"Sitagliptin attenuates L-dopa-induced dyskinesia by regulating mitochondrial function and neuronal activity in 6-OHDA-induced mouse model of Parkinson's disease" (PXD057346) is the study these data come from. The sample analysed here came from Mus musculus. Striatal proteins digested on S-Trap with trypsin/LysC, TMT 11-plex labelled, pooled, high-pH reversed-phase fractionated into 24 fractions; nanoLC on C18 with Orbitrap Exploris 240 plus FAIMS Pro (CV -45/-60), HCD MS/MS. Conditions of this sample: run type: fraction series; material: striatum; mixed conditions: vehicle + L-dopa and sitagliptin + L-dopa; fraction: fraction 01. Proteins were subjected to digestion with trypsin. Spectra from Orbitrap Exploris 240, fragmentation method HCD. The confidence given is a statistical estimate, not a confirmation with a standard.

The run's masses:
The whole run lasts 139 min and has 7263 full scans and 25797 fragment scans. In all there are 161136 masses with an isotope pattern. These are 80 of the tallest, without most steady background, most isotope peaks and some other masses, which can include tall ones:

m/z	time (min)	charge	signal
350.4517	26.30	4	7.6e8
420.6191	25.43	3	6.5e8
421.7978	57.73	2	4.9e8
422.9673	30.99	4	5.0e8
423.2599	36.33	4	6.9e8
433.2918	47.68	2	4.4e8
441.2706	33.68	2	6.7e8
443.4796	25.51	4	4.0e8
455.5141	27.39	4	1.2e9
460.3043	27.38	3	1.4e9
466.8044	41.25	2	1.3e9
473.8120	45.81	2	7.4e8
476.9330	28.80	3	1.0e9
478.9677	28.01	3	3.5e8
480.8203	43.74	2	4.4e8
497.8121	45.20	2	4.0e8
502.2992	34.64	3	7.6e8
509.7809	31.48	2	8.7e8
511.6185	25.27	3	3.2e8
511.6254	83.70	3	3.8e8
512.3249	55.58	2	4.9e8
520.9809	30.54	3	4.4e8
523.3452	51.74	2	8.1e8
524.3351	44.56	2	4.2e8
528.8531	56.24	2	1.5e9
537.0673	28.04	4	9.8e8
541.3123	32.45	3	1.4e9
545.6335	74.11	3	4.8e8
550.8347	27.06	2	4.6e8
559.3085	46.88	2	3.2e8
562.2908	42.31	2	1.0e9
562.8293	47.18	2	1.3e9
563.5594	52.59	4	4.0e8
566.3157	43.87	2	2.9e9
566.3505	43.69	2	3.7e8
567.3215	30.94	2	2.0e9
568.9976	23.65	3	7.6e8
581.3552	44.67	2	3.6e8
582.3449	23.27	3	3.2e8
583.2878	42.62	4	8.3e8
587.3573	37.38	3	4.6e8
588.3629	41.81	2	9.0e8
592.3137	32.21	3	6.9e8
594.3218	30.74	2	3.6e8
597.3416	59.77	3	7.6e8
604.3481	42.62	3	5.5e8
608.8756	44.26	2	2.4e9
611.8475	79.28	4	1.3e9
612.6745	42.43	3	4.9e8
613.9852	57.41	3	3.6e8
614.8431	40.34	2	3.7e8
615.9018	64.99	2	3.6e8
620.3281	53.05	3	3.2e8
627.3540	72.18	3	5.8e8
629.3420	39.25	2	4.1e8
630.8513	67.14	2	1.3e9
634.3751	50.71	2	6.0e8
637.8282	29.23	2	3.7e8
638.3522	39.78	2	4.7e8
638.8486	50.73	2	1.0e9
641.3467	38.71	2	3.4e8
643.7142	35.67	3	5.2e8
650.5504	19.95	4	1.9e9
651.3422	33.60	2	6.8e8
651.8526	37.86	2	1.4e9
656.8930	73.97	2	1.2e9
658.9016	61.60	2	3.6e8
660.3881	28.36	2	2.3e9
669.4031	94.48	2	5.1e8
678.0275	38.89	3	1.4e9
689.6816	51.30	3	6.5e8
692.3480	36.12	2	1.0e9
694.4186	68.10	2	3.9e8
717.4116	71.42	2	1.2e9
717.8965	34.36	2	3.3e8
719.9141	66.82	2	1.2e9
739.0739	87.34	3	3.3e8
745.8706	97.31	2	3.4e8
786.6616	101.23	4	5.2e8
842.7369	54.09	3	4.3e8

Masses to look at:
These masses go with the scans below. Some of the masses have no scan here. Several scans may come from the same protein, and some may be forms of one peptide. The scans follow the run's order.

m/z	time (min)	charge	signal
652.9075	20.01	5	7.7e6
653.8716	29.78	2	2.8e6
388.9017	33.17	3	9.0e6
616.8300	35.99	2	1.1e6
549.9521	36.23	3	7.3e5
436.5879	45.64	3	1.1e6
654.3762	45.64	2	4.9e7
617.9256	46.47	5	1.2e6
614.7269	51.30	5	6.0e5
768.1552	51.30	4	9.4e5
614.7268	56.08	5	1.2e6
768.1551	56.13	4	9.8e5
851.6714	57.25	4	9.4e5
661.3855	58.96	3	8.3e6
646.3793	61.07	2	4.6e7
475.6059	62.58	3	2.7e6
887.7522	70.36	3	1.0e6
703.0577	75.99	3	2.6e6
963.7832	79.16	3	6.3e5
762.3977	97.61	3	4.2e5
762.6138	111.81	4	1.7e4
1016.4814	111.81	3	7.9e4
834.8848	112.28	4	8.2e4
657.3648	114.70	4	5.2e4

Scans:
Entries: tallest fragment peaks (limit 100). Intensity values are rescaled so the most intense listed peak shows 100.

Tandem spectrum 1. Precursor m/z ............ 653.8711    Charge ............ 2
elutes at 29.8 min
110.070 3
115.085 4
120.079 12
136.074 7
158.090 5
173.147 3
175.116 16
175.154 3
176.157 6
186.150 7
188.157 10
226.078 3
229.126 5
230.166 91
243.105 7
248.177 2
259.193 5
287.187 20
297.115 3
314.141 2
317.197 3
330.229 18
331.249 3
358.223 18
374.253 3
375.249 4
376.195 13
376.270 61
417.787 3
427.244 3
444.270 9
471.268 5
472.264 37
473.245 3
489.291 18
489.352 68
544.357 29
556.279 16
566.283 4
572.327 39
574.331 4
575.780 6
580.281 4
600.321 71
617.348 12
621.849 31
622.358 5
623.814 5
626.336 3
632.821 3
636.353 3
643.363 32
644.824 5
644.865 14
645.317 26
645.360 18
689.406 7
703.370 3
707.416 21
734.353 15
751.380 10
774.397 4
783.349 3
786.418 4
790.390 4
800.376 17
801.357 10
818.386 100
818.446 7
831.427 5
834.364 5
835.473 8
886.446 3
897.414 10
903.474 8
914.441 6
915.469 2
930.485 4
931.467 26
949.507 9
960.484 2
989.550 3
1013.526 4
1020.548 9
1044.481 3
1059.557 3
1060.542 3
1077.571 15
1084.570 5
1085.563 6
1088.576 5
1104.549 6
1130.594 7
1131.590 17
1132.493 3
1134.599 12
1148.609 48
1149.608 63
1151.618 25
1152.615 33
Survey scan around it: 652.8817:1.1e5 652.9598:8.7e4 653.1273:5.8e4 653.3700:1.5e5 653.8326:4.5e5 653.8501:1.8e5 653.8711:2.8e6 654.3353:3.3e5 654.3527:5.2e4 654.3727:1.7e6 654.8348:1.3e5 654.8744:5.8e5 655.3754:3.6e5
Labelled peaks: y1 +K(+229.16) = 376.27 | y2 +I = 489.35 | y3 +W(+31.99) = 707.42 | y4 +Q = 835.47 | y5 +N = 949.51 | y6 +A = 1020.55 | b1 +(+229.16)-G = 287.19 | b2 +A = 358.22 | b3 +N = 472.26 | b4 +Q = 600.32 | b5 +W(+31.99) = 818.39 | b6 +I = 931.47 | y3-H2O = 689.41 | y4-NH3 = 818.45 | b5-H2O = 800.38 | b5-NH3 = 801.36 | b6-NH3 = 914.44 | a1 = 259.19 | a2 = 330.23 | a3 = 444.27 | a4 = 572.33 | a5 = 790.39 | a6 = 903.47 | p-H2O++ = 644.87 | p-NH3++ = 645.36 | ANQ internal = 314.14 | intact tag = 230.17
Best candidate: (+229.16)-GANQW(+31.99)IK(+229.16)
How sure: fairly high, 90%
Protein: Pyruvate dehydrogenase E1 component subunit alpha, somatic form, mitochondrial (Pdha1, P35486)

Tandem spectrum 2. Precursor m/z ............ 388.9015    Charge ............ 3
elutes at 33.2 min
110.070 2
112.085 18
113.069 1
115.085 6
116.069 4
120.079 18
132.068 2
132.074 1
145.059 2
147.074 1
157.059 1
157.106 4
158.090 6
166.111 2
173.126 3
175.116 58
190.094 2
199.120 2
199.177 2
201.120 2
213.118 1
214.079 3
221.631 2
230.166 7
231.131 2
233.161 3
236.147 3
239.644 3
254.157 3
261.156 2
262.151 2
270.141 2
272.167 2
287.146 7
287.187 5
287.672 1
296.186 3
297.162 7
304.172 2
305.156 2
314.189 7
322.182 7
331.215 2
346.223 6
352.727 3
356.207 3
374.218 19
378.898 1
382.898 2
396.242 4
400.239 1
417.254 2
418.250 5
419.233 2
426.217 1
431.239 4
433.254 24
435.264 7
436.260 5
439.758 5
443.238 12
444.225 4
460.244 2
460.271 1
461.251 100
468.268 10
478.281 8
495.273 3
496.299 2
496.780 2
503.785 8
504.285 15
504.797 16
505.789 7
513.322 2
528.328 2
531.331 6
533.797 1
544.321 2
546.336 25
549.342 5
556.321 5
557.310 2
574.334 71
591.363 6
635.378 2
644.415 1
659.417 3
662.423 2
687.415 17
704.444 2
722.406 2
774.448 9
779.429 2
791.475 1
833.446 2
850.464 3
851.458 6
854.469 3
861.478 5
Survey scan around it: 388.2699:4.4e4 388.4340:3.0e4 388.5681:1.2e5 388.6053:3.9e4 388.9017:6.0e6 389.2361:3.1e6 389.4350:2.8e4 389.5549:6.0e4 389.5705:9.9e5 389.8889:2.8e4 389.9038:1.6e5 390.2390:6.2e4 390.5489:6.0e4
Labelled peaks: y1 +R = 175.12 | y2 +R = 331.22 | y2++ = 166.11 | y3 +F = 478.28 | y3++ = 239.64 | y4 +L = 591.36 | y4++ = 296.19 | y5 +L = 704.44 | y5++ = 352.73 | y6 +S = 791.48 | y6++ = 396.24 | y7++ +S = 439.76 | b1 +(+229.16)-G = 287.19 | b2 +S = 374.22 | b3 +S = 461.25 | b4 +L = 574.33 | b5 +L = 687.42 | y1-H2O = 157.11 | y1-NH3 = 158.09 | y2-NH3 = 314.19 | y3-H2O = 460.27 | y3-NH3++ = 231.13 | y4-NH3++ = 287.67 | y6-NH3 = 774.45 | y7-NH3 = 861.48 | b2-H2O = 356.21 | b3-H2O = 443.24 | b4-H2O = 556.32 | a2 = 346.22 | a3 = 433.25 | a4 = 546.34 | a5 = 659.42 | p-H2O+++ = 382.90 | SL-CO internal = 173.13 | SL internal = 201.12 | LF-CO internal = 233.16 | LF internal = 261.16 | FR internal = 304.17 | LFR internal = 417.25 | imm. R-NH3 = 112.09 | imm. F = 120.08 | intact tag = 230.17
Best candidate: (+229.16)-GSSLLFRR
How sure: high, 99%
Protein: Mitochondrial carrier homolog 1 (Mtch1, Q791T5)

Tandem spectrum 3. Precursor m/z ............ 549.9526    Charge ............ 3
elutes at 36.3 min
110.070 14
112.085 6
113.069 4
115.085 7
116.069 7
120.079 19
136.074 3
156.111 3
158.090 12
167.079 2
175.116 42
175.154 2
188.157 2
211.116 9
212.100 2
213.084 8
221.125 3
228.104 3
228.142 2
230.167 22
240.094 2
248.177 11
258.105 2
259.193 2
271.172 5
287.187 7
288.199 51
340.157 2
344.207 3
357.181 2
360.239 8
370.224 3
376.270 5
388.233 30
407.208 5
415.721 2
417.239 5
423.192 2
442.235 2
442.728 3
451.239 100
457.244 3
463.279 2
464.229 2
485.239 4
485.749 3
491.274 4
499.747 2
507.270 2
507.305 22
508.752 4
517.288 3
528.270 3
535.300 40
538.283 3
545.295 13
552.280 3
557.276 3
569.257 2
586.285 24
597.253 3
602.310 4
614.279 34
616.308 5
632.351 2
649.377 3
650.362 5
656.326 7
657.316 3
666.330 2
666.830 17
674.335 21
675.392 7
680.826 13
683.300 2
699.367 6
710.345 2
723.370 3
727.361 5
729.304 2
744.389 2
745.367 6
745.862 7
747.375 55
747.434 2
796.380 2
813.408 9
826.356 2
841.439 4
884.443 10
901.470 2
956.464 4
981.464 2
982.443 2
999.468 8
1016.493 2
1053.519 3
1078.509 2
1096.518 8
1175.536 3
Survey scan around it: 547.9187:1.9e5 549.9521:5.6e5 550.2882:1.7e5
Labelled peaks: y1 +R = 175.12 | y2 +I = 288.20 | y3 +E = 417.24 | y4 +Q = 545.30 | y5 +E = 674.34 | y6++ +R = 415.72 | y7 +A = 901.47 | y7++ = 451.24 | y8 +D = 1016.49 | y8++ = 508.75 | y9++ +P = 557.28 | b1 +(+229.16)-G = 287.19 | b2 +T = 388.23 | b3 +F = 535.30 | b4 +P = 632.35 | b5 +D = 747.38 | b8++ +ARE = 552.28 | b9++ +Q = 616.31 | b10++ +E = 680.83 | y1-NH3 = 158.09 | y2-NH3 = 271.17 | y4-NH3 = 528.27 | y5-H2O = 656.33 | y5-NH3 = 657.32 | y6-NH3 = 813.41 | y6-NH3++ = 407.21 | y7-NH3 = 884.44 | y7-H2O++ = 442.24 | y7-NH3++ = 442.73 | y8-NH3 = 999.47 | y8-H2O++ = 499.75 | y9-NH3 = 1096.52 | b2-H2O = 370.22 | b3-H2O = 517.29 | a1 = 259.19 | a2 = 360.24 | a3 = 507.31 | PD internal = 213.08 | AR internal = 228.14 | EQ-H2O internal = 240.09 | EQ internal = 258.11 | ARE internal = 357.18 | AREQ internal = 485.24 | PDARE internal = 569.26 | imm. R-NH3 = 112.09 | imm. F = 120.08 | intact tag = 230.17
Best candidate: (+229.16)-GTFPDAREQEIR
How sure: high, 99%
Protein: Non-POU domain-containing octamer-binding protein (Nono, Q99K48)

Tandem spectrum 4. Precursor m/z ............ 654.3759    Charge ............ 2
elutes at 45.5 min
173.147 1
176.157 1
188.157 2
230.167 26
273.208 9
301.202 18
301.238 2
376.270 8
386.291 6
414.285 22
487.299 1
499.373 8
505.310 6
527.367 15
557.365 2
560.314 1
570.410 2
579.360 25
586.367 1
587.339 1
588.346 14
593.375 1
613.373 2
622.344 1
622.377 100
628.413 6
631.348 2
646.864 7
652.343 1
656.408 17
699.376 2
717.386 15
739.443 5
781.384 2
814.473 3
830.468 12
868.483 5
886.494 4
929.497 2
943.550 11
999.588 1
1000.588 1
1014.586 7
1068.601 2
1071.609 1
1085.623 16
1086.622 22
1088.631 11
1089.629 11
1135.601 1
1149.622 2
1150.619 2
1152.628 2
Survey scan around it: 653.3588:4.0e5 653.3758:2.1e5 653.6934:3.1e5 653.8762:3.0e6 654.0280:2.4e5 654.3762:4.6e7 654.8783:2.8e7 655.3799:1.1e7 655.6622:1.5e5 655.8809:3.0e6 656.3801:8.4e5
Labelled peaks: y1 +K(+229.16) = 376.27 | y2 +E = 505.31 | y3 +M(+15.99) = 652.34 | y4 +E = 781.38 | b1 +(+229.16)-A = 301.20 | b2 +L = 414.29 | b3 +I = 527.37 | b4 +E = 656.41 | y2-H2O = 487.30 | y3-CH4SO = 588.35 | y4-CH4SO = 717.39 | y5-CH4SO = 830.47 | y6-CH4SO = 943.55 | b5-CH4SO = 739.44 | b6-CH4SO = 868.48 | a1 = 273.21 | a2 = 386.29 | a3 = 499.37 | a4 = 628.41 | p-CH4SO++ = 622.38 | intact tag = 230.17
Best candidate: (+229.16)-ALIEM(+15.99)EK(+229.16)
How sure: high, 99%
Protein: Non-POU domain-containing octamer-binding protein (Nono, Q99K48)

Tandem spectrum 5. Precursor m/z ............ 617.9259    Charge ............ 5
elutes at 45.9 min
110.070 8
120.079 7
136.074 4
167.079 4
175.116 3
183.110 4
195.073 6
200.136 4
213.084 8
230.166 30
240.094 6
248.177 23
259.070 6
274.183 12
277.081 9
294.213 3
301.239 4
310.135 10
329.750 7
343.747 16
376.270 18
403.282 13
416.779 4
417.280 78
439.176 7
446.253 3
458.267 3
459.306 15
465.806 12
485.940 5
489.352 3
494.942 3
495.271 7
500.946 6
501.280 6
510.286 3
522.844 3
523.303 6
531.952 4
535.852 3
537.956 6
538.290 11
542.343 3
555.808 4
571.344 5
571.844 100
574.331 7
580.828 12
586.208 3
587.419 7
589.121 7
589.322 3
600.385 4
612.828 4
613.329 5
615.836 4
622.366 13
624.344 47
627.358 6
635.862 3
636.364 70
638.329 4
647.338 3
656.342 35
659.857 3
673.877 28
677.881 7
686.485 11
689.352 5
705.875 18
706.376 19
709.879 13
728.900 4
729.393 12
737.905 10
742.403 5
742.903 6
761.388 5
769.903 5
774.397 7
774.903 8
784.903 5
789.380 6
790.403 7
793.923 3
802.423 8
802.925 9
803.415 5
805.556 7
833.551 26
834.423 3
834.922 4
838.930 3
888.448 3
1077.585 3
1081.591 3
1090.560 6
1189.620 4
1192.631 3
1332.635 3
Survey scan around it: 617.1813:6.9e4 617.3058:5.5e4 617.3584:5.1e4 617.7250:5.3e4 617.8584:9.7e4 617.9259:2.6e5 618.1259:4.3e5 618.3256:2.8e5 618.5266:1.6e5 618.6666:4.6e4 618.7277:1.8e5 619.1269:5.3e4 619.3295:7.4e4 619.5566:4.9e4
Labelled peaks: y1 +K(+229.16) = 376.27 | y2 +M(+15.99) = 523.30 | y3 +D = 638.33 | y5++ +K(+229.16)D = 555.81 | y6++ +N = 612.83 | y7++ +S = 656.34 | y8++ +V = 705.88 | y9++ +Q = 769.90 | y10++ +E = 834.42 | b1 +(+229.16)-K(+229.16) = 587.42 | b1++ = 294.21 | b2 +V = 686.49 | b2++ = 343.75 | b3 +F = 833.55 | b3++ = 417.28 | b4++ +P = 465.81 | b6++ +PD = 571.84 | b7++ +E = 636.36 | b8++ +M(+15.99) = 709.88 | b9++ +E = 774.40 | y2-CH4SO = 459.31 | y3-CH4SO = 574.33 | y4-CH4SO = 689.35 | y6-CH4SO++ = 580.83 | y7-CH4SO++ = 624.34 | y7-H2O++ = 647.34 | y8-CH4SO++ = 673.88 | y9-CH4SO++ = 737.91 | y9-NH3++ = 761.39 | y10-CH4SO++ = 802.42 | b7-H2O++ = 627.36 | a3 = 805.56 | PD internal = 213.08 | EM(+15.99)-H2O internal = 259.07 | EM(+15.99) internal = 277.08 | PPD internal = 310.14 | PPDE internal = 439.18 | PPDEM(+15.99) internal = 586.21 | imm. F = 120.08 | intact tag = 230.17 | y6++ isotope = 613.33 | y8++ isotope = 706.38 | b9++ isotope = 774.90 | y10-CH4SO++ isotope = 802.93 | y10++ isotope = 834.92
Best candidate: (+229.16)-K(+229.16)VFPPDEM(+15.99)EQVSNK(+229.16)DDM(+15.99)K(+229.16)
How sure: high, 99%
Protein: Mitochondrial carrier homolog 1 (Mtch1, Q791T5)

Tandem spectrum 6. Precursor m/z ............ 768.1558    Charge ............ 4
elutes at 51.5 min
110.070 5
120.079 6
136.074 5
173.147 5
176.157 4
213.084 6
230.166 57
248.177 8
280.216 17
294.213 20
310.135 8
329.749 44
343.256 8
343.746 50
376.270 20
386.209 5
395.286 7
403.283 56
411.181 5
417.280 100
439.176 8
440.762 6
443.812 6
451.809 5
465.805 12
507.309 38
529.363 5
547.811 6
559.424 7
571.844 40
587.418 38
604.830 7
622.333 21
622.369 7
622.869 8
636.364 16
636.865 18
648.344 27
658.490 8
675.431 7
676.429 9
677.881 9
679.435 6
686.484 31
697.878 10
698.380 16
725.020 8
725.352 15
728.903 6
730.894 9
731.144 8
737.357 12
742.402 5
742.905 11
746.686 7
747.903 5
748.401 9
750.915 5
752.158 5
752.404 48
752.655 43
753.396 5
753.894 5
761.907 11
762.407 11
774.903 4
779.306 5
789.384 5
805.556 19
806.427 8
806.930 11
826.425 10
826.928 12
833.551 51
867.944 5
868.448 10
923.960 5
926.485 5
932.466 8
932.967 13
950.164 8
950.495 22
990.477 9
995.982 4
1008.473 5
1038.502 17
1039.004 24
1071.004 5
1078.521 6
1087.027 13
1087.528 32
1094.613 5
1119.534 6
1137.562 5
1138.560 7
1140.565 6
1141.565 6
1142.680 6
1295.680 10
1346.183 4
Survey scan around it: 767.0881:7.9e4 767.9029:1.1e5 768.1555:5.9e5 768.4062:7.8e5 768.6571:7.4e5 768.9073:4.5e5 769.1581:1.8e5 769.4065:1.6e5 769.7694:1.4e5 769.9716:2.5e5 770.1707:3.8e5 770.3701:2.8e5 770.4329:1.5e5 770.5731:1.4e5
Relative to scan 5, the neutral mass is about 16.00 Da lighter. Shared peaks include scan 5's b2, b2++, b3, b3++, b4++, b6++, b7++ and y1. Moved by the same mass, divided by the ion's charge: that scan's y2 to 507.31, y3 to 622.33, y5++ to 547.81, y6++ to 604.83, y7++ to 648.34.
Labelled peaks: y1 +K(+229.16) = 376.27 | y2 +M = 507.31 | y3 +D = 622.33 | y4 +D = 737.36 | y5 +K(+229.16) = 1094.61 | y5++ = 547.81 | y6++ +N = 604.83 | y7 +S = 1295.68 | y7++ = 648.34 | y8++ +V = 697.88 | y9++ +Q = 761.91 | y10++ +E = 826.43 | b1 +(+229.16)-K(+229.16) = 587.42 | b1++ = 294.21 | b2 +V = 686.48 | b2++ = 343.75 | b3 +F = 833.55 | b3++ = 417.28 | b4++ +P = 465.81 | b6 +PD = 1142.68 | b6++ = 571.84 | b7++ +E = 636.36 | y9-NH3++ = 753.40 | a1 = 559.42 | a2 = 658.49 | a3 = 805.56 | p-CH4SO++++ = 752.16 | PD internal = 213.08 | PPD internal = 310.14 | PPDE internal = 439.18 | imm. F = 120.08 | intact tag = 230.17 | b7++ isotope = 636.87 | y8++ isotope = 698.38 | y9-NH3++ isotope = 753.89 | y9++ isotope = 762.41 | y10++ isotope = 826.93
Best candidate: (+229.16)-K(+229.16)VFPPDEM(+15.99)EQVSNK(+229.16)DDMK(+229.16)
How sure: high, 99%
Protein: Mitochondrial carrier homolog 1 (Mtch1, Q791T5)

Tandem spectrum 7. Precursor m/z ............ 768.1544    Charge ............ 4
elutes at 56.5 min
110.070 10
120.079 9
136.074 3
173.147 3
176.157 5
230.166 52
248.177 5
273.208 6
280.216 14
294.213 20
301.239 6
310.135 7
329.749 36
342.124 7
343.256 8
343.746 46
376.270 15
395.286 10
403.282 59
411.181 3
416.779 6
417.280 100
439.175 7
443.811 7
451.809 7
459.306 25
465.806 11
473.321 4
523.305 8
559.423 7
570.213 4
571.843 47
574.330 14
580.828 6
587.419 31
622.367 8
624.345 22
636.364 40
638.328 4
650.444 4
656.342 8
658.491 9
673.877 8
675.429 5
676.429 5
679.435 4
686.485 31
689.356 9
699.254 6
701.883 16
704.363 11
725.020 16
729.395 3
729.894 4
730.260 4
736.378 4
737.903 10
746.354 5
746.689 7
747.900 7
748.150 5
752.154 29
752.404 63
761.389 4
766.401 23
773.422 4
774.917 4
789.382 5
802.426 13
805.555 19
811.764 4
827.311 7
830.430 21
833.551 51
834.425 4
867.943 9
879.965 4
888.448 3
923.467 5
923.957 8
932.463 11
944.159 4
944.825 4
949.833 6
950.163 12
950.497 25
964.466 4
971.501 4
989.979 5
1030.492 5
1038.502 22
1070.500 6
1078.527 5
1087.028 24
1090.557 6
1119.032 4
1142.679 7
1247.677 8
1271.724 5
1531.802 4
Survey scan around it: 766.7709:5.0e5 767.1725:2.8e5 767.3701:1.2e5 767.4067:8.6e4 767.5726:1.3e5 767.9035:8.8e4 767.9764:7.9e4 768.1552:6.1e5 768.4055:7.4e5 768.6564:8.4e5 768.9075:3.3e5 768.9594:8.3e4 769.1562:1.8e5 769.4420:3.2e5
The same precursor as scan 6, but 5 min later. A modification may sit on another residue here, which would move the fragments between the two sites. The peaks in common include scan 6's b2++, b3, b3++, b4++, b6, b6++, b7++ and y1.
Labelled peaks: y1 +K(+229.16) = 376.27 | y2 +M(+15.99) = 523.31 | y3 +D = 638.33 | y7++ = 656.34 | y10++ +EQV = 834.43 | y12++ +EM = 964.47 | y14++ +PD = 1070.50 | y15++ +P = 1119.03 | y15+++ = 746.35 | b1 +(+229.16)-K(+229.16) = 587.42 | b1++ = 294.21 | b2 +V = 686.49 | b2++ = 343.75 | b3 +F = 833.55 | b3++ = 417.28 | b4++ +P = 465.81 | b6 +PD = 1142.68 | b6++ = 571.84 | b7 +E = 1271.72 | b7++ = 636.36 | b8++ +M = 701.88 | b9 +E = 1531.80 | b9++ = 766.40 | b10++ +Q = 830.43 | b11++ +V = 879.97 | y2-CH4SO = 459.31 | y3-CH4SO = 574.33 | y4-CH4SO = 689.36 | y7-CH4SO = 1247.68 | y7-CH4SO++ = 624.35 | y9-NH3++ = 761.39 | y10-CH4SO++ = 802.43 | y12-CH4SO++ = 932.46 | y14-CH4SO++ = 1038.50 | y15-CH4SO++ = 1087.03 | b13-H2O++ = 971.50 | a1 = 559.42 | a2 = 658.49 | a3 = 805.56 | p-CH4SO++++ = 752.15 | PPD internal = 310.14 | PDE internal = 342.12 | PPDE internal = 439.18 | PPDEM internal = 570.21 | PPDEME internal = 699.25 | PDEMEQ internal = 730.26 | imm. F = 120.08 | intact tag = 230.17 | y15+++ isotope = 746.69 | p-CH4SO++++ isotope = 752.40
Best candidate: (+229.16)-K(+229.16)VFPPDEMEQVSNK(+229.16)DDM(+15.99)K(+229.16)
How sure: high, 99%
Protein: Mitochondrial carrier homolog 1 (Mtch1, Q791T5)

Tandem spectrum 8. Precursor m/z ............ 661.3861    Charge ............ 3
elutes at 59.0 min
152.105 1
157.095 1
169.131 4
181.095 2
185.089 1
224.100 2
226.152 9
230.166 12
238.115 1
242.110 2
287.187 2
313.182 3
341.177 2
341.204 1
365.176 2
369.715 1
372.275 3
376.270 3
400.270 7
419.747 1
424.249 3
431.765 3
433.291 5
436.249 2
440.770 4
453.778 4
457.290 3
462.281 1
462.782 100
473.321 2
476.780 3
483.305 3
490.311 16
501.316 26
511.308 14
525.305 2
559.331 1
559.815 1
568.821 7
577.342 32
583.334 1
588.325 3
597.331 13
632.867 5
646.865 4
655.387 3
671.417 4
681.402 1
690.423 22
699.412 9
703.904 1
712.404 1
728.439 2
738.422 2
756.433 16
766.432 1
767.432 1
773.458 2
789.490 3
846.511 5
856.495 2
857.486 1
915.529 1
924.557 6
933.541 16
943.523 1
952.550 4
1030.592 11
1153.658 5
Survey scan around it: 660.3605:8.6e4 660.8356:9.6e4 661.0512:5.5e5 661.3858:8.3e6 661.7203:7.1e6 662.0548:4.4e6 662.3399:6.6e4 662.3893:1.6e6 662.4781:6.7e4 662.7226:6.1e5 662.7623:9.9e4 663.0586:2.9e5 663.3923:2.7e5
Labelled peaks: y1 +K(+229.16) = 376.27 | y2 +N = 490.31 | b3 +(+229.16)-ASL = 501.32 | b6 +LYF = 924.56 | b3-H2O = 483.31 | a3 = 473.32 | p-H2O+++ = 655.39
Best candidate: (+229.16)-ASLLYFILNDLNK(+229.16)
How sure: low, 50%
Protein: Dynein axonemal heavy chain 17 (Dnah17, Q69Z23), if the peptide is right

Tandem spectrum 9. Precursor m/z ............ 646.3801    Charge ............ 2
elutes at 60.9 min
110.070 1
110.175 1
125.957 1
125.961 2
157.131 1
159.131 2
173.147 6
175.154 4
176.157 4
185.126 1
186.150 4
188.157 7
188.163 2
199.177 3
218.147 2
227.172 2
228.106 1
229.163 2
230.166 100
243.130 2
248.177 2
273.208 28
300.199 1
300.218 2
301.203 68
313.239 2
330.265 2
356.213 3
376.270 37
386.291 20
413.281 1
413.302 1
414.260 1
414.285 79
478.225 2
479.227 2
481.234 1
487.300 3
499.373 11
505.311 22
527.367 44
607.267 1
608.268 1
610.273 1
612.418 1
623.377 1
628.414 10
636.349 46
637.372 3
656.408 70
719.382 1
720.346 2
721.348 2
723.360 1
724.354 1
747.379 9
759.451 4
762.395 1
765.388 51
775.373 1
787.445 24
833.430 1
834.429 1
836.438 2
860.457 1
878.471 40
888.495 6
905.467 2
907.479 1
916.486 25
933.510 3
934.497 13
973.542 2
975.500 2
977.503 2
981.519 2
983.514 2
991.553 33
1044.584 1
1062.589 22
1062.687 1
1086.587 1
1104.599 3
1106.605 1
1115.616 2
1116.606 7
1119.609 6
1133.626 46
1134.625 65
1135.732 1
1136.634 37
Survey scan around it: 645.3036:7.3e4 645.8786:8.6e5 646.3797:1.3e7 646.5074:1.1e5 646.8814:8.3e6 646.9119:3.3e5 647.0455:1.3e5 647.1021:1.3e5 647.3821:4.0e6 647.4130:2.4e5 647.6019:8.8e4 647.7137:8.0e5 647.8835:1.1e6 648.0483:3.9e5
Relative to scan 4, this peptide measures about 15.99 Da lighter. The peaks in common include scan 4's b1, b2, b3, b4, y1 and y2. Moved by the same mass: that scan's y3 to 636.35, y4 to 765.39.
Labelled peaks: y1 +K(+229.16) = 376.27 | y2 +E = 505.31 | y3 +M = 636.35 | y4 +E = 765.39 | y5 +I = 878.47 | y6 +L = 991.55 | b1 +(+229.16)-A = 301.20 | b2 +L = 414.29 | b3 +I = 527.37 | b4 +E = 656.41 | b5 +M = 787.45 | b6 +E = 916.49 | y2-H2O = 487.30 | y4-H2O = 747.38 | y5-H2O = 860.46 | y6-H2O = 973.54 | a1 = 273.21 | a2 = 386.29 | a3 = 499.37 | a4 = 628.41 | a5 = 759.45 | a6 = 888.50 | p-H2O++ = 637.37 | LI-CO internal = 199.18 | LI internal = 227.17 | IE internal = 243.13 | LIE internal = 356.21 | intact tag = 230.17
Best candidate: (+229.16)-ALIEMEK(+229.16)
How sure: high, 99%
Protein: Non-POU domain-containing octamer-binding protein (Nono, Q99K48)

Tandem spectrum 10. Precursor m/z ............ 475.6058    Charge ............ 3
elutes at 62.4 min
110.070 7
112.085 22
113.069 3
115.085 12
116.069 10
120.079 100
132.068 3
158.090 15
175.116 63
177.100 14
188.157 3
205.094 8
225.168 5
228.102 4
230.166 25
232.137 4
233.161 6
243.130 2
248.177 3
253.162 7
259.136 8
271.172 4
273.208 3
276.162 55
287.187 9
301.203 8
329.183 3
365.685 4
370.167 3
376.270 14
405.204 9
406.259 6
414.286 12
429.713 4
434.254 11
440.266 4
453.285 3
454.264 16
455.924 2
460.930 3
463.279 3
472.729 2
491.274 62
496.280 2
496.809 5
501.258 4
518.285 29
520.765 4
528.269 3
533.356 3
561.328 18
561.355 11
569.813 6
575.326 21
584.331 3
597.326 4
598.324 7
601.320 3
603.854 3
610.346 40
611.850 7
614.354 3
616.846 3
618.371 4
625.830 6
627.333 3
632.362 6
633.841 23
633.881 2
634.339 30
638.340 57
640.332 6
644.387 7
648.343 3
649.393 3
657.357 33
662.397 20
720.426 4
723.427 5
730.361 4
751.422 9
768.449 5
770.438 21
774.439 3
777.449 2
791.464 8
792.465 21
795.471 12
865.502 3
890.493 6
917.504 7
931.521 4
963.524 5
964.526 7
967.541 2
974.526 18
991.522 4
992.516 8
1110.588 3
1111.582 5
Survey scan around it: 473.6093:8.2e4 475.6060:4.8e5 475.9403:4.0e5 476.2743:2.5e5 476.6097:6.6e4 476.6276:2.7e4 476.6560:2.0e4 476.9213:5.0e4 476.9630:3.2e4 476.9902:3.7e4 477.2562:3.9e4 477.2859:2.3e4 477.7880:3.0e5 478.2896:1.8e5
Labelled peaks: y1 +R = 175.12 | y2 +T = 276.16 | y3 +E = 405.20 | y4 +L = 518.29 | y8++ = 496.28 | y9++ +F = 569.81 | b1 +(+229.16)-G = 287.19 | b2 +F = 434.25 | b3 +G = 491.27 | b4 +F = 638.34 | b5 +I = 751.42 | b6++ +R = 454.26 | b8++ +LE = 575.33 | y1-NH3 = 158.09 | y2-NH3 = 259.14 | y4-NH3 = 501.26 | y5-NH3 = 657.36 | y5-NH3++ = 329.18 | y6-NH3 = 770.44 | y7-NH3 = 917.50 | y8-NH3 = 974.53 | b6-NH3 = 890.49 | b9-H2O++ = 616.85 | a2 = 406.26 | a3 = 463.28 | a4 = 610.35 | a5 = 723.43 | FG-CO internal = 177.10 | FG internal = 205.09 | LE internal = 243.13 | imm. R-NH3 = 112.09 | imm. F = 120.08 | intact tag = 230.17
Best candidate: (+229.16)-GFGFIRLETR
How sure: high, 99%
Protein: Non-POU domain-containing octamer-binding protein (Nono, Q99K48)

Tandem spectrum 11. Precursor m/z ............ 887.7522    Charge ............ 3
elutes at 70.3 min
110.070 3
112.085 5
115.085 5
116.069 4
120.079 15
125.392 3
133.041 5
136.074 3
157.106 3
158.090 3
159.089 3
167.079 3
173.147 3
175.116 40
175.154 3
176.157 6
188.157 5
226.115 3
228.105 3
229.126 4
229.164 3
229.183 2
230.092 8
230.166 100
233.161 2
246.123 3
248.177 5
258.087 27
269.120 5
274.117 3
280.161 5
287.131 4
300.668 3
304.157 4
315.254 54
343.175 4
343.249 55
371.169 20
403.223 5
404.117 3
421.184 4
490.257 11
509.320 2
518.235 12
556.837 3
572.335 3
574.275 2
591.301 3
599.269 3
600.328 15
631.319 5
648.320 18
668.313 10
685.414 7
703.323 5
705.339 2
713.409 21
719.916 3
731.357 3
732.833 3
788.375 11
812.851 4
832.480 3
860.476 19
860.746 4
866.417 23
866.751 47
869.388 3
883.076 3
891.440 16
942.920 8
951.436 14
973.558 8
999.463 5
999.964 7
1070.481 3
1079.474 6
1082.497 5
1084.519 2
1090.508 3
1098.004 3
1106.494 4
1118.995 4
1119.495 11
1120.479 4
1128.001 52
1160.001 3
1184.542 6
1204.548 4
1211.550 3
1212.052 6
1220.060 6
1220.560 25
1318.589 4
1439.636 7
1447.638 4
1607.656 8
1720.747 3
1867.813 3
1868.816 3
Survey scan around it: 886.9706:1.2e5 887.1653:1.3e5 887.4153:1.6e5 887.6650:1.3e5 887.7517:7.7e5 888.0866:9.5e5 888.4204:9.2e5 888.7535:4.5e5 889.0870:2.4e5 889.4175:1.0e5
Labelled peaks: y1 +R = 175.12 | y2 +E = 304.16 | y3 +V = 403.22 | y4 +S = 490.26 | y5 +T = 591.30 | y6 +G = 648.32 | y19++ = 1160.00 | b1 +(+229.16)-L = 343.25 | b3 +PC(+57.02) = 600.33 | b4 +I = 713.41 | b5 +F = 860.48 | b6 +I = 973.56 | y1-H2O = 157.11 | y1-NH3 = 158.09 | y2-NH3 = 287.13 | y5-NH3 = 574.28 | y7-CH4SO = 731.36 | y8-CH4SO = 788.38 | y9-CH4SO = 951.44 | y19-CH4SO++ = 1128.00 | a1 = 315.25 | a3 = 572.34 | a4 = 685.41 | a5 = 832.48 | p-CH4SO+++ = 866.42 | PC(+57.02)I internal = 371.17 | C(+57.02)EN internal = 404.12 | C(+57.02)IF internal = 421.18 | PC(+57.02)IF internal = 518.24 | PC(+57.02)IFI internal = 631.32 | imm. R-NH3 = 112.09 | imm. F = 120.08 | imm. C(cam) = 133.04 | imm. Y = 136.07 | intact tag = 230.17 | p-CH4SO+++ isotope = 866.75
Best candidate: (+229.16)-LPC(+57.02)IFIC(+57.02)ENNRYGM(+15.99)GTSVER
How sure: high, 99%
Protein: Pyruvate dehydrogenase E1 component subunit alpha, somatic form, mitochondrial (Pdha1, P35486)

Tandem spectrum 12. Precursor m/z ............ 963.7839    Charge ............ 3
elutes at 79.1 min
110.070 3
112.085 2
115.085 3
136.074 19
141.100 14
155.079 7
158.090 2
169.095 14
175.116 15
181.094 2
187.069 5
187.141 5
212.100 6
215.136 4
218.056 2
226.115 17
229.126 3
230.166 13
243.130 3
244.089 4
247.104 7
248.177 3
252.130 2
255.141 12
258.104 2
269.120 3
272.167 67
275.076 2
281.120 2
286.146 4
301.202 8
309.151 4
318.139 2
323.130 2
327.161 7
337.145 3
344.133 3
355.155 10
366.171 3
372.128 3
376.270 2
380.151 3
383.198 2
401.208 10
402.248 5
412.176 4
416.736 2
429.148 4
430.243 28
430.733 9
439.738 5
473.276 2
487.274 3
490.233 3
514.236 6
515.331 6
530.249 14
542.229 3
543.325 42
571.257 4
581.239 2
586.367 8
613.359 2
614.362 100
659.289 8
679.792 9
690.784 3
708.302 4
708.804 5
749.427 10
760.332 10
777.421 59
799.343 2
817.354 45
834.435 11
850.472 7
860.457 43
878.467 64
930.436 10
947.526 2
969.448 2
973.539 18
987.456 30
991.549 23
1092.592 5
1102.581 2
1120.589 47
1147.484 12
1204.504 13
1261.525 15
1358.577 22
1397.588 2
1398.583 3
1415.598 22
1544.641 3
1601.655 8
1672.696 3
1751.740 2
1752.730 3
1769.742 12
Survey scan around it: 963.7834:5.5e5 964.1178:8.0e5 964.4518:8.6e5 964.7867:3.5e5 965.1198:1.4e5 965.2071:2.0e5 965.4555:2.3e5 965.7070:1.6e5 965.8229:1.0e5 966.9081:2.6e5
Labelled peaks: y1 +R = 175.12 | y2 +P = 272.17 | y3 +E = 401.21 | y4 +E = 530.25 | y5 +E = 659.29 | y6 +T = 760.33 | y7 +G = 817.35 | y8 +L = 930.44 | y9 +G = 987.46 | y10 +C(+57.02) = 1147.48 | y11 +G = 1204.50 | y12 +G = 1261.53 | y13 +P = 1358.58 | y13++ = 679.79 | y14 +G = 1415.60 | y14++ = 708.30 | y15 +E = 1544.64 | y16 +G = 1601.66 | y17 +A = 1672.70 | y18 +P = 1769.74 | b1 +(+229.16)-A = 301.20 | b2 +E = 430.24 | b3 +L = 543.33 | b4 +A = 614.36 | b5 +Y = 777.42 | b6 +T = 878.47 | b7 +L = 991.55 | b8 +E = 1120.59 | y1-NH3 = 158.09 | y2-NH3 = 255.14 | y3-H2O = 383.20 | y7-H2O = 799.34 | y9-H2O = 969.45 | y14-H2O = 1397.59 | y14-NH3 = 1398.58 | y18-H2O = 1751.74 | y18-NH3 = 1752.73 | b6-H2O = 860.46 | b7-H2O = 973.54 | b8-H2O = 1102.58 | a2 = 402.25 | a3 = 515.33 | a4 = 586.37 | a5 = 749.43 | a6 = 850.47 | a8 = 1092.59 | PA-CO internal = 141.10 | GP internal = 155.08 | PA internal = 169.10 | GE internal = 187.07 | TL-CO internal = 187.14 | GPG internal = 212.10 | TL internal = 215.14 | GC(+57.02) internal = 218.06 | PAG internal = 226.12 | EL internal = 243.13 | GEG internal = 244.09 | AGE internal = 258.10 | GPGG internal = 269.12 | GGC(+57.02) internal = 275.08 | EPAG internal = 355.16 | PGGC(+57.02) internal = 372.13 | PAGEG internal = 412.18 | PGGC(+57.02)G internal = 429.15 | PGGC(+57.02)GL internal = 542.23 | imm. R-NH3 = 112.09 | imm. Y = 136.07 | intact tag = 230.17 | y14++ isotope = 708.80
Best candidate: (+229.16)-AELAYTLEPAGEGPGGC(+57.02)GLGTEEEPR
How sure: high, 99%
Protein: Transmembrane protein 132A (Tmem132a, Q922P8)

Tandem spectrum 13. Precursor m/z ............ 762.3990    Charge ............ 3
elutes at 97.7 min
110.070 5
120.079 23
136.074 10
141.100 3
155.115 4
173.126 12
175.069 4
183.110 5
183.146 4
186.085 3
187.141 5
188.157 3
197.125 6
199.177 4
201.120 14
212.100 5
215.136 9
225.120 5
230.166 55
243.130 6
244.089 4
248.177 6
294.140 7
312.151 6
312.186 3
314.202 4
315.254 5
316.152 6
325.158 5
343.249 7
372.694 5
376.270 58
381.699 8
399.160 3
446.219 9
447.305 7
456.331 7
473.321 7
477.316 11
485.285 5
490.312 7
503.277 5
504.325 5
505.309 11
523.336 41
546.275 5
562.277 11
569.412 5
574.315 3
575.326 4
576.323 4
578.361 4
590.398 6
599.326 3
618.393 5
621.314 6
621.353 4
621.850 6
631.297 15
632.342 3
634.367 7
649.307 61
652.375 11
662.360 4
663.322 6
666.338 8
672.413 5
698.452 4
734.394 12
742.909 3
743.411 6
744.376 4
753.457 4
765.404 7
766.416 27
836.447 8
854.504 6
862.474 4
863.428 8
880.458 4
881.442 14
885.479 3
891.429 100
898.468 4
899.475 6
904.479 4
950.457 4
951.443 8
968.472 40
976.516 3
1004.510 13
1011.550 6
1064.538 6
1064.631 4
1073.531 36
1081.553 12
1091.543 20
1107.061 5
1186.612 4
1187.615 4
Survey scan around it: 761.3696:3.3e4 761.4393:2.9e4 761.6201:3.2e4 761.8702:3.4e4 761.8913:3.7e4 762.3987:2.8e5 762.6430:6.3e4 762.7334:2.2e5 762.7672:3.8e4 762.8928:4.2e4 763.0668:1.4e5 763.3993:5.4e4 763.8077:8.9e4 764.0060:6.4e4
Labelled peaks: y1 +K(+229.16) = 376.27 | y2 +F = 523.34 | y3 +E = 652.38 | y4 +N = 766.42 | y5 +D = 881.44 | y6 +S = 968.47 | y7 +I = 1081.55 | b3 +(+229.16)-MSN = 562.28 | b4 +S = 649.31 | b6 +LE = 891.43 | b7 +I = 1004.51 | b8 +S = 1091.54 | y3-H2O = 634.37 | y5-H2O = 863.43 | y6-H2O = 950.46 | y6-NH3 = 951.44 | y7-NH3 = 1064.54 | b4-H2O = 631.30 | b5-H2O = 744.38 | b8-H2O = 1073.53 | b9-H2O = 1186.61 | a4 = 621.31 | a7 = 976.52 | SL-CO internal = 173.13 | SL-H2O internal = 183.11 | SL internal = 201.12 | LE-CO internal = 215.14 | LE-H2O internal = 225.12 | LE internal = 243.13 | NE internal = 244.09 | ISL internal = 314.20 | imm. F = 120.08 | intact tag = 230.17 | b9-H2O isotope = 1187.62
Best candidate: (+229.16)-MSNSLEISLISDNEFK(+229.16)
How sure: high, 99%
Protein: Glycerophosphocholine phosphodiesterase GPCPD1 (Gpcpd1, Q8C0L9)

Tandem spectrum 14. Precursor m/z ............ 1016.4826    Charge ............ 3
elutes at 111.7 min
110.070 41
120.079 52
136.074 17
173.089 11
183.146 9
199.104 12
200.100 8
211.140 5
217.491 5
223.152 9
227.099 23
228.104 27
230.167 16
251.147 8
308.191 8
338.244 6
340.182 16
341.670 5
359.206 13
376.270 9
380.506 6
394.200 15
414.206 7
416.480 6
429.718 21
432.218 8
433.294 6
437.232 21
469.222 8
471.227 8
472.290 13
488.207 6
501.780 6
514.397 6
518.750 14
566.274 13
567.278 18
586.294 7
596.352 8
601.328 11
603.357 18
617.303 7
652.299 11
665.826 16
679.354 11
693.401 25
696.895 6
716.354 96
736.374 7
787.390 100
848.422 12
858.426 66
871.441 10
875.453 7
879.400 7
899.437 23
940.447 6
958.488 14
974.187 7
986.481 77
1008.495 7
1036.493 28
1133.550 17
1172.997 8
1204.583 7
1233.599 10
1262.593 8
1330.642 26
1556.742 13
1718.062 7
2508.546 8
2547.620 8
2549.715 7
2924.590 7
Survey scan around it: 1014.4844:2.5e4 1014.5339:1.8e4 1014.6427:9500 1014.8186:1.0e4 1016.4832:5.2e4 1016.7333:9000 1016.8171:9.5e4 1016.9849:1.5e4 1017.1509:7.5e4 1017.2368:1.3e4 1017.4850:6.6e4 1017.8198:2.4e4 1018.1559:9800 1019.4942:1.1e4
Labelled peaks: y3 +HIY = 432.22 | y5 +GY = 652.30 | y10 = 1233.60 | y10++ = 617.30 | y11 +P = 1330.64 | y11++ = 665.83 | y13 +PE = 1556.74 | b1 +(+229.16)-E = 359.21 | b2 +I = 472.29 | b3 +E = 601.33 | b4 +D = 716.35 | b5 +A = 787.39 | b6 +A = 858.43 | b7 +Q = 986.48 | b8 +F = 1133.55 | b9 +A = 1204.58 | y3-H2O = 414.21 | a7 = 958.49 | AT internal = 173.09 | PL-CO internal = 183.15 | PE-CO internal = 199.10 | AQ internal = 200.10 | PL internal = 211.14 | HI-CO internal = 223.15 | PE internal = 227.10 | HI internal = 251.15 | PPL internal = 308.19 | PLE internal = 340.18 | EPPL internal = 437.23 | PLEE internal = 469.22 | LGYH internal = 471.23 | PPLEE internal = 566.27 | PPLEEL internal = 679.35 | imm. H = 110.07 | imm. F = 120.08 | imm. Y = 136.07 | intact tag = 230.17
Best candidate: (+229.16)-EIEDAAQFATADPEPPLEELGYHIY
How sure: high, 99%
Protein: Pyruvate dehydrogenase E1 component subunit alpha, somatic form, mitochondrial (Pdha1, P35486)

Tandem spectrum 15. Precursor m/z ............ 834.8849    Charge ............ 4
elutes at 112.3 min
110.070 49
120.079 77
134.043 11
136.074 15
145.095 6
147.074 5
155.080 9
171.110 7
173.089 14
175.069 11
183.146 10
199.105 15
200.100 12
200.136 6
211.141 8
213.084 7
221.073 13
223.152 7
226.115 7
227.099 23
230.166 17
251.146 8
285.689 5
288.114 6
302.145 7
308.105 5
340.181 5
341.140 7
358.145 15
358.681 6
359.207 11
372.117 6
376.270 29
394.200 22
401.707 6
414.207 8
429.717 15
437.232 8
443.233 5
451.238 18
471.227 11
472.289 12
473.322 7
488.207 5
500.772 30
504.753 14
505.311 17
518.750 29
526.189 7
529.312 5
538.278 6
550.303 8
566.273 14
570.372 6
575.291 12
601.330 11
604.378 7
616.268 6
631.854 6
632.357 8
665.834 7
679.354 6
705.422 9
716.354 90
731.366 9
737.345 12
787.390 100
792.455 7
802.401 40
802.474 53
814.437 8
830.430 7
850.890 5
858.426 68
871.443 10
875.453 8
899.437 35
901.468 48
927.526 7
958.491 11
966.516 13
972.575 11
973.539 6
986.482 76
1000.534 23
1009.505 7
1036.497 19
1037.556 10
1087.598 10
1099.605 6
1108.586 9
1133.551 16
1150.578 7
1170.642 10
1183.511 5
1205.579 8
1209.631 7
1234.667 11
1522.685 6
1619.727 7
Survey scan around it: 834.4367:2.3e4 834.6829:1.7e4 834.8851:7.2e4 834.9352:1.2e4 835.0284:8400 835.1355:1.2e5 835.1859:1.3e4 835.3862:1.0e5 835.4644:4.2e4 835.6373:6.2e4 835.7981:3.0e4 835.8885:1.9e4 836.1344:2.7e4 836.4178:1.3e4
Relative to scan 14, the neutral mass is about 289.08 Da heavier. The peaks in common include that scan's b1, b2, b3, b4, b5, b6, b7 and b8. Shifted by that mass: that scan's y10 to 1522.69 (y13 here), y11 to 1619.73 (y14 here).
Labelled peaks: y1 +D = 134.04 | y2 +S = 221.07 | y3 +S = 308.11 | y10 = 1183.51 | y13 +PLE = 1522.69 | y14 +P = 1619.73 | b1 +(+229.16)-E = 359.21 | b2 +I = 472.29 | b3 +E = 601.33 | b4 +D = 716.35 | b5 +A = 787.39 | b6 +A = 858.43 | b7 +Q = 986.48 | b8 +F = 1133.55 | a6 = 830.43 | a7 = 958.49 | TAD internal = 288.11 | PLE internal = 340.18 | GYH internal = 358.15 | YHI internal = 414.21 | EPPL internal = 437.23 | LGYH internal = 471.23 | PPLEE internal = 566.27 | PPLEEL internal = 679.35 | imm. H = 110.07 | imm. F = 120.08 | imm. Y = 136.07 | intact tag = 230.17
Best candidate: (+229.16)-EIEDAAQFATADPEPPLEELGYHIYSSD
How sure: high, 99%
Protein: Pyruvate dehydrogenase E1 component subunit alpha, somatic form, mitochondrial (Pdha1, P35486)

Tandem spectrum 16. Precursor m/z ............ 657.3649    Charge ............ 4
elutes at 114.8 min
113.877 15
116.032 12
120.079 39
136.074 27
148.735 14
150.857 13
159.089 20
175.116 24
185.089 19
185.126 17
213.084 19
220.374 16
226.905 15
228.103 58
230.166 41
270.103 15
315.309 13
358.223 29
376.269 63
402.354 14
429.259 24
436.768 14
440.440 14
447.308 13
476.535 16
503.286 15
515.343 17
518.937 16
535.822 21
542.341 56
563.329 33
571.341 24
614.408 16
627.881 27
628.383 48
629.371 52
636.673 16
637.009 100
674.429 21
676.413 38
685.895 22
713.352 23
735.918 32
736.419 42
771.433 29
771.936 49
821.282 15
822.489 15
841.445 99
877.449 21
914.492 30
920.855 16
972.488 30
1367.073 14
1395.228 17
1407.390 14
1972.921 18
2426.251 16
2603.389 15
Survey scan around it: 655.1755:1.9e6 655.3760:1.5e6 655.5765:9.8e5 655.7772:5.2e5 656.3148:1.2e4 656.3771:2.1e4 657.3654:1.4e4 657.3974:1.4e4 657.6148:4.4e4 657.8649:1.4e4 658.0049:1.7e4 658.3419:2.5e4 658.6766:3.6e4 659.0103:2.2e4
Labelled peaks: y1 +K(+229.16) = 376.27 | y6++ = 535.82 | y7++ +A = 571.34 | y8++ +L = 627.88 | y10++ +TD = 735.92 | y11++ +A = 771.43 | b1 +(+229.16)-Q = 358.22 | b2 +A = 429.26 | b3 +L = 542.34 | b4 +S = 629.37 | b6 +PD = 841.45 | b7 +M = 972.49 | y2-NH3 = 515.34 | y3-NH3 = 614.41 | imm. Y = 136.07 | intact tag = 230.17 | y10++ isotope = 736.42 | y11++ isotope = 771.94
Best candidate: (+229.16)-QALSPDMLATDLAYYLVRK(+229.16)
How sure: high, 99%
Protein: Argininosuccinate lyase (Asl, Q91YI0)

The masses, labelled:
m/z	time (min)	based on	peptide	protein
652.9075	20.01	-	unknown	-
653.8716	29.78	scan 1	(+229.16)-GANQW(+31.99)IK(+229.16)	Pdha1
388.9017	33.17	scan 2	(+229.16)-GSSLLFRR	Mtch1
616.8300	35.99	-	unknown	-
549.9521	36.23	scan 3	(+229.16)-GTFPDAREQEIR	Nono
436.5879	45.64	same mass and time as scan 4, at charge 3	(+229.16)-ALIEM(+15.99)EK(+229.16)	Nono
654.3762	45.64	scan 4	(+229.16)-ALIEM(+15.99)EK(+229.16)	Nono
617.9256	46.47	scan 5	(+229.16)-K(+229.16)VFPPDEM(+15.99)EQVSNK(+229.16)DDM(+15.99)K(+229.16)	Mtch1
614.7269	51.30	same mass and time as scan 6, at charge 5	(+229.16)-K(+229.16)VFPPDEM(+15.99)EQVSNK(+229.16)DDMK(+229.16)	Mtch1
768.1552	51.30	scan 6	(+229.16)-K(+229.16)VFPPDEM(+15.99)EQVSNK(+229.16)DDMK(+229.16)	Mtch1
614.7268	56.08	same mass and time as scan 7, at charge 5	(+229.16)-K(+229.16)VFPPDEMEQVSNK(+229.16)DDM(+15.99)K(+229.16)	Mtch1
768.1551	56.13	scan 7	(+229.16)-K(+229.16)VFPPDEMEQVSNK(+229.16)DDM(+15.99)K(+229.16)	Mtch1
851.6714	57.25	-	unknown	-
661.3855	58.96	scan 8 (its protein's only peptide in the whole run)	(+229.16)-ASLLYFILNDLNK(+229.16) (only a guess)	Dnah17, if the peptide is right (rests on one peptide)
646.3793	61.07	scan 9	(+229.16)-ALIEMEK(+229.16)	Nono
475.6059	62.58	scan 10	(+229.16)-GFGFIRLETR	Nono
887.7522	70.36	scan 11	(+229.16)-LPC(+57.02)IFIC(+57.02)ENNRYGM(+15.99)GTSVER	Pdha1
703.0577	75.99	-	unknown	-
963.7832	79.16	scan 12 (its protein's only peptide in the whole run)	(+229.16)-AELAYTLEPAGEGPGGC(+57.02)GLGTEEEPR	Tmem132a (rests on one peptide)
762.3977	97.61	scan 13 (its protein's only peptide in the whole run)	(+229.16)-MSNSLEISLISDNEFK(+229.16)	Gpcpd1 (rests on one peptide)
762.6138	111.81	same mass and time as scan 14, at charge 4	(+229.16)-EIEDAAQFATADPEPPLEELGYHIY	Pdha1
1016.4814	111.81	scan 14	(+229.16)-EIEDAAQFATADPEPPLEELGYHIY	Pdha1
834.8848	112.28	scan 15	(+229.16)-EIEDAAQFATADPEPPLEELGYHIYSSD	Pdha1
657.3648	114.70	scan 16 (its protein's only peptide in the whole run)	(+229.16)-QALSPDMLATDLAYYLVRK(+229.16)	Asl (rests on one peptide)

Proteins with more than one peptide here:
- Scans 1, 11, 14 and 15: 4 peptides of Pyruvate dehydrogenase E1 component subunit alpha, somatic form, mitochondrial (Pdha1, P35486). These scans cover residues 216-235, 345-372 and 379-385 of its 390 residues.
- Scans 2, 5, 6 and 7: 2 peptides of Mitochondrial carrier homolog 1 (Mtch1, Q791T5). These scans cover residues 171-188 and 372-379 of its 389 residues.
- Scans 3, 4, 9 and 10: 3 peptides of Non-POU domain-containing octamer-binding protein (Nono, Q99K48). These scans cover residues 112-121, 275-281 and 374-385 of its 473 residues.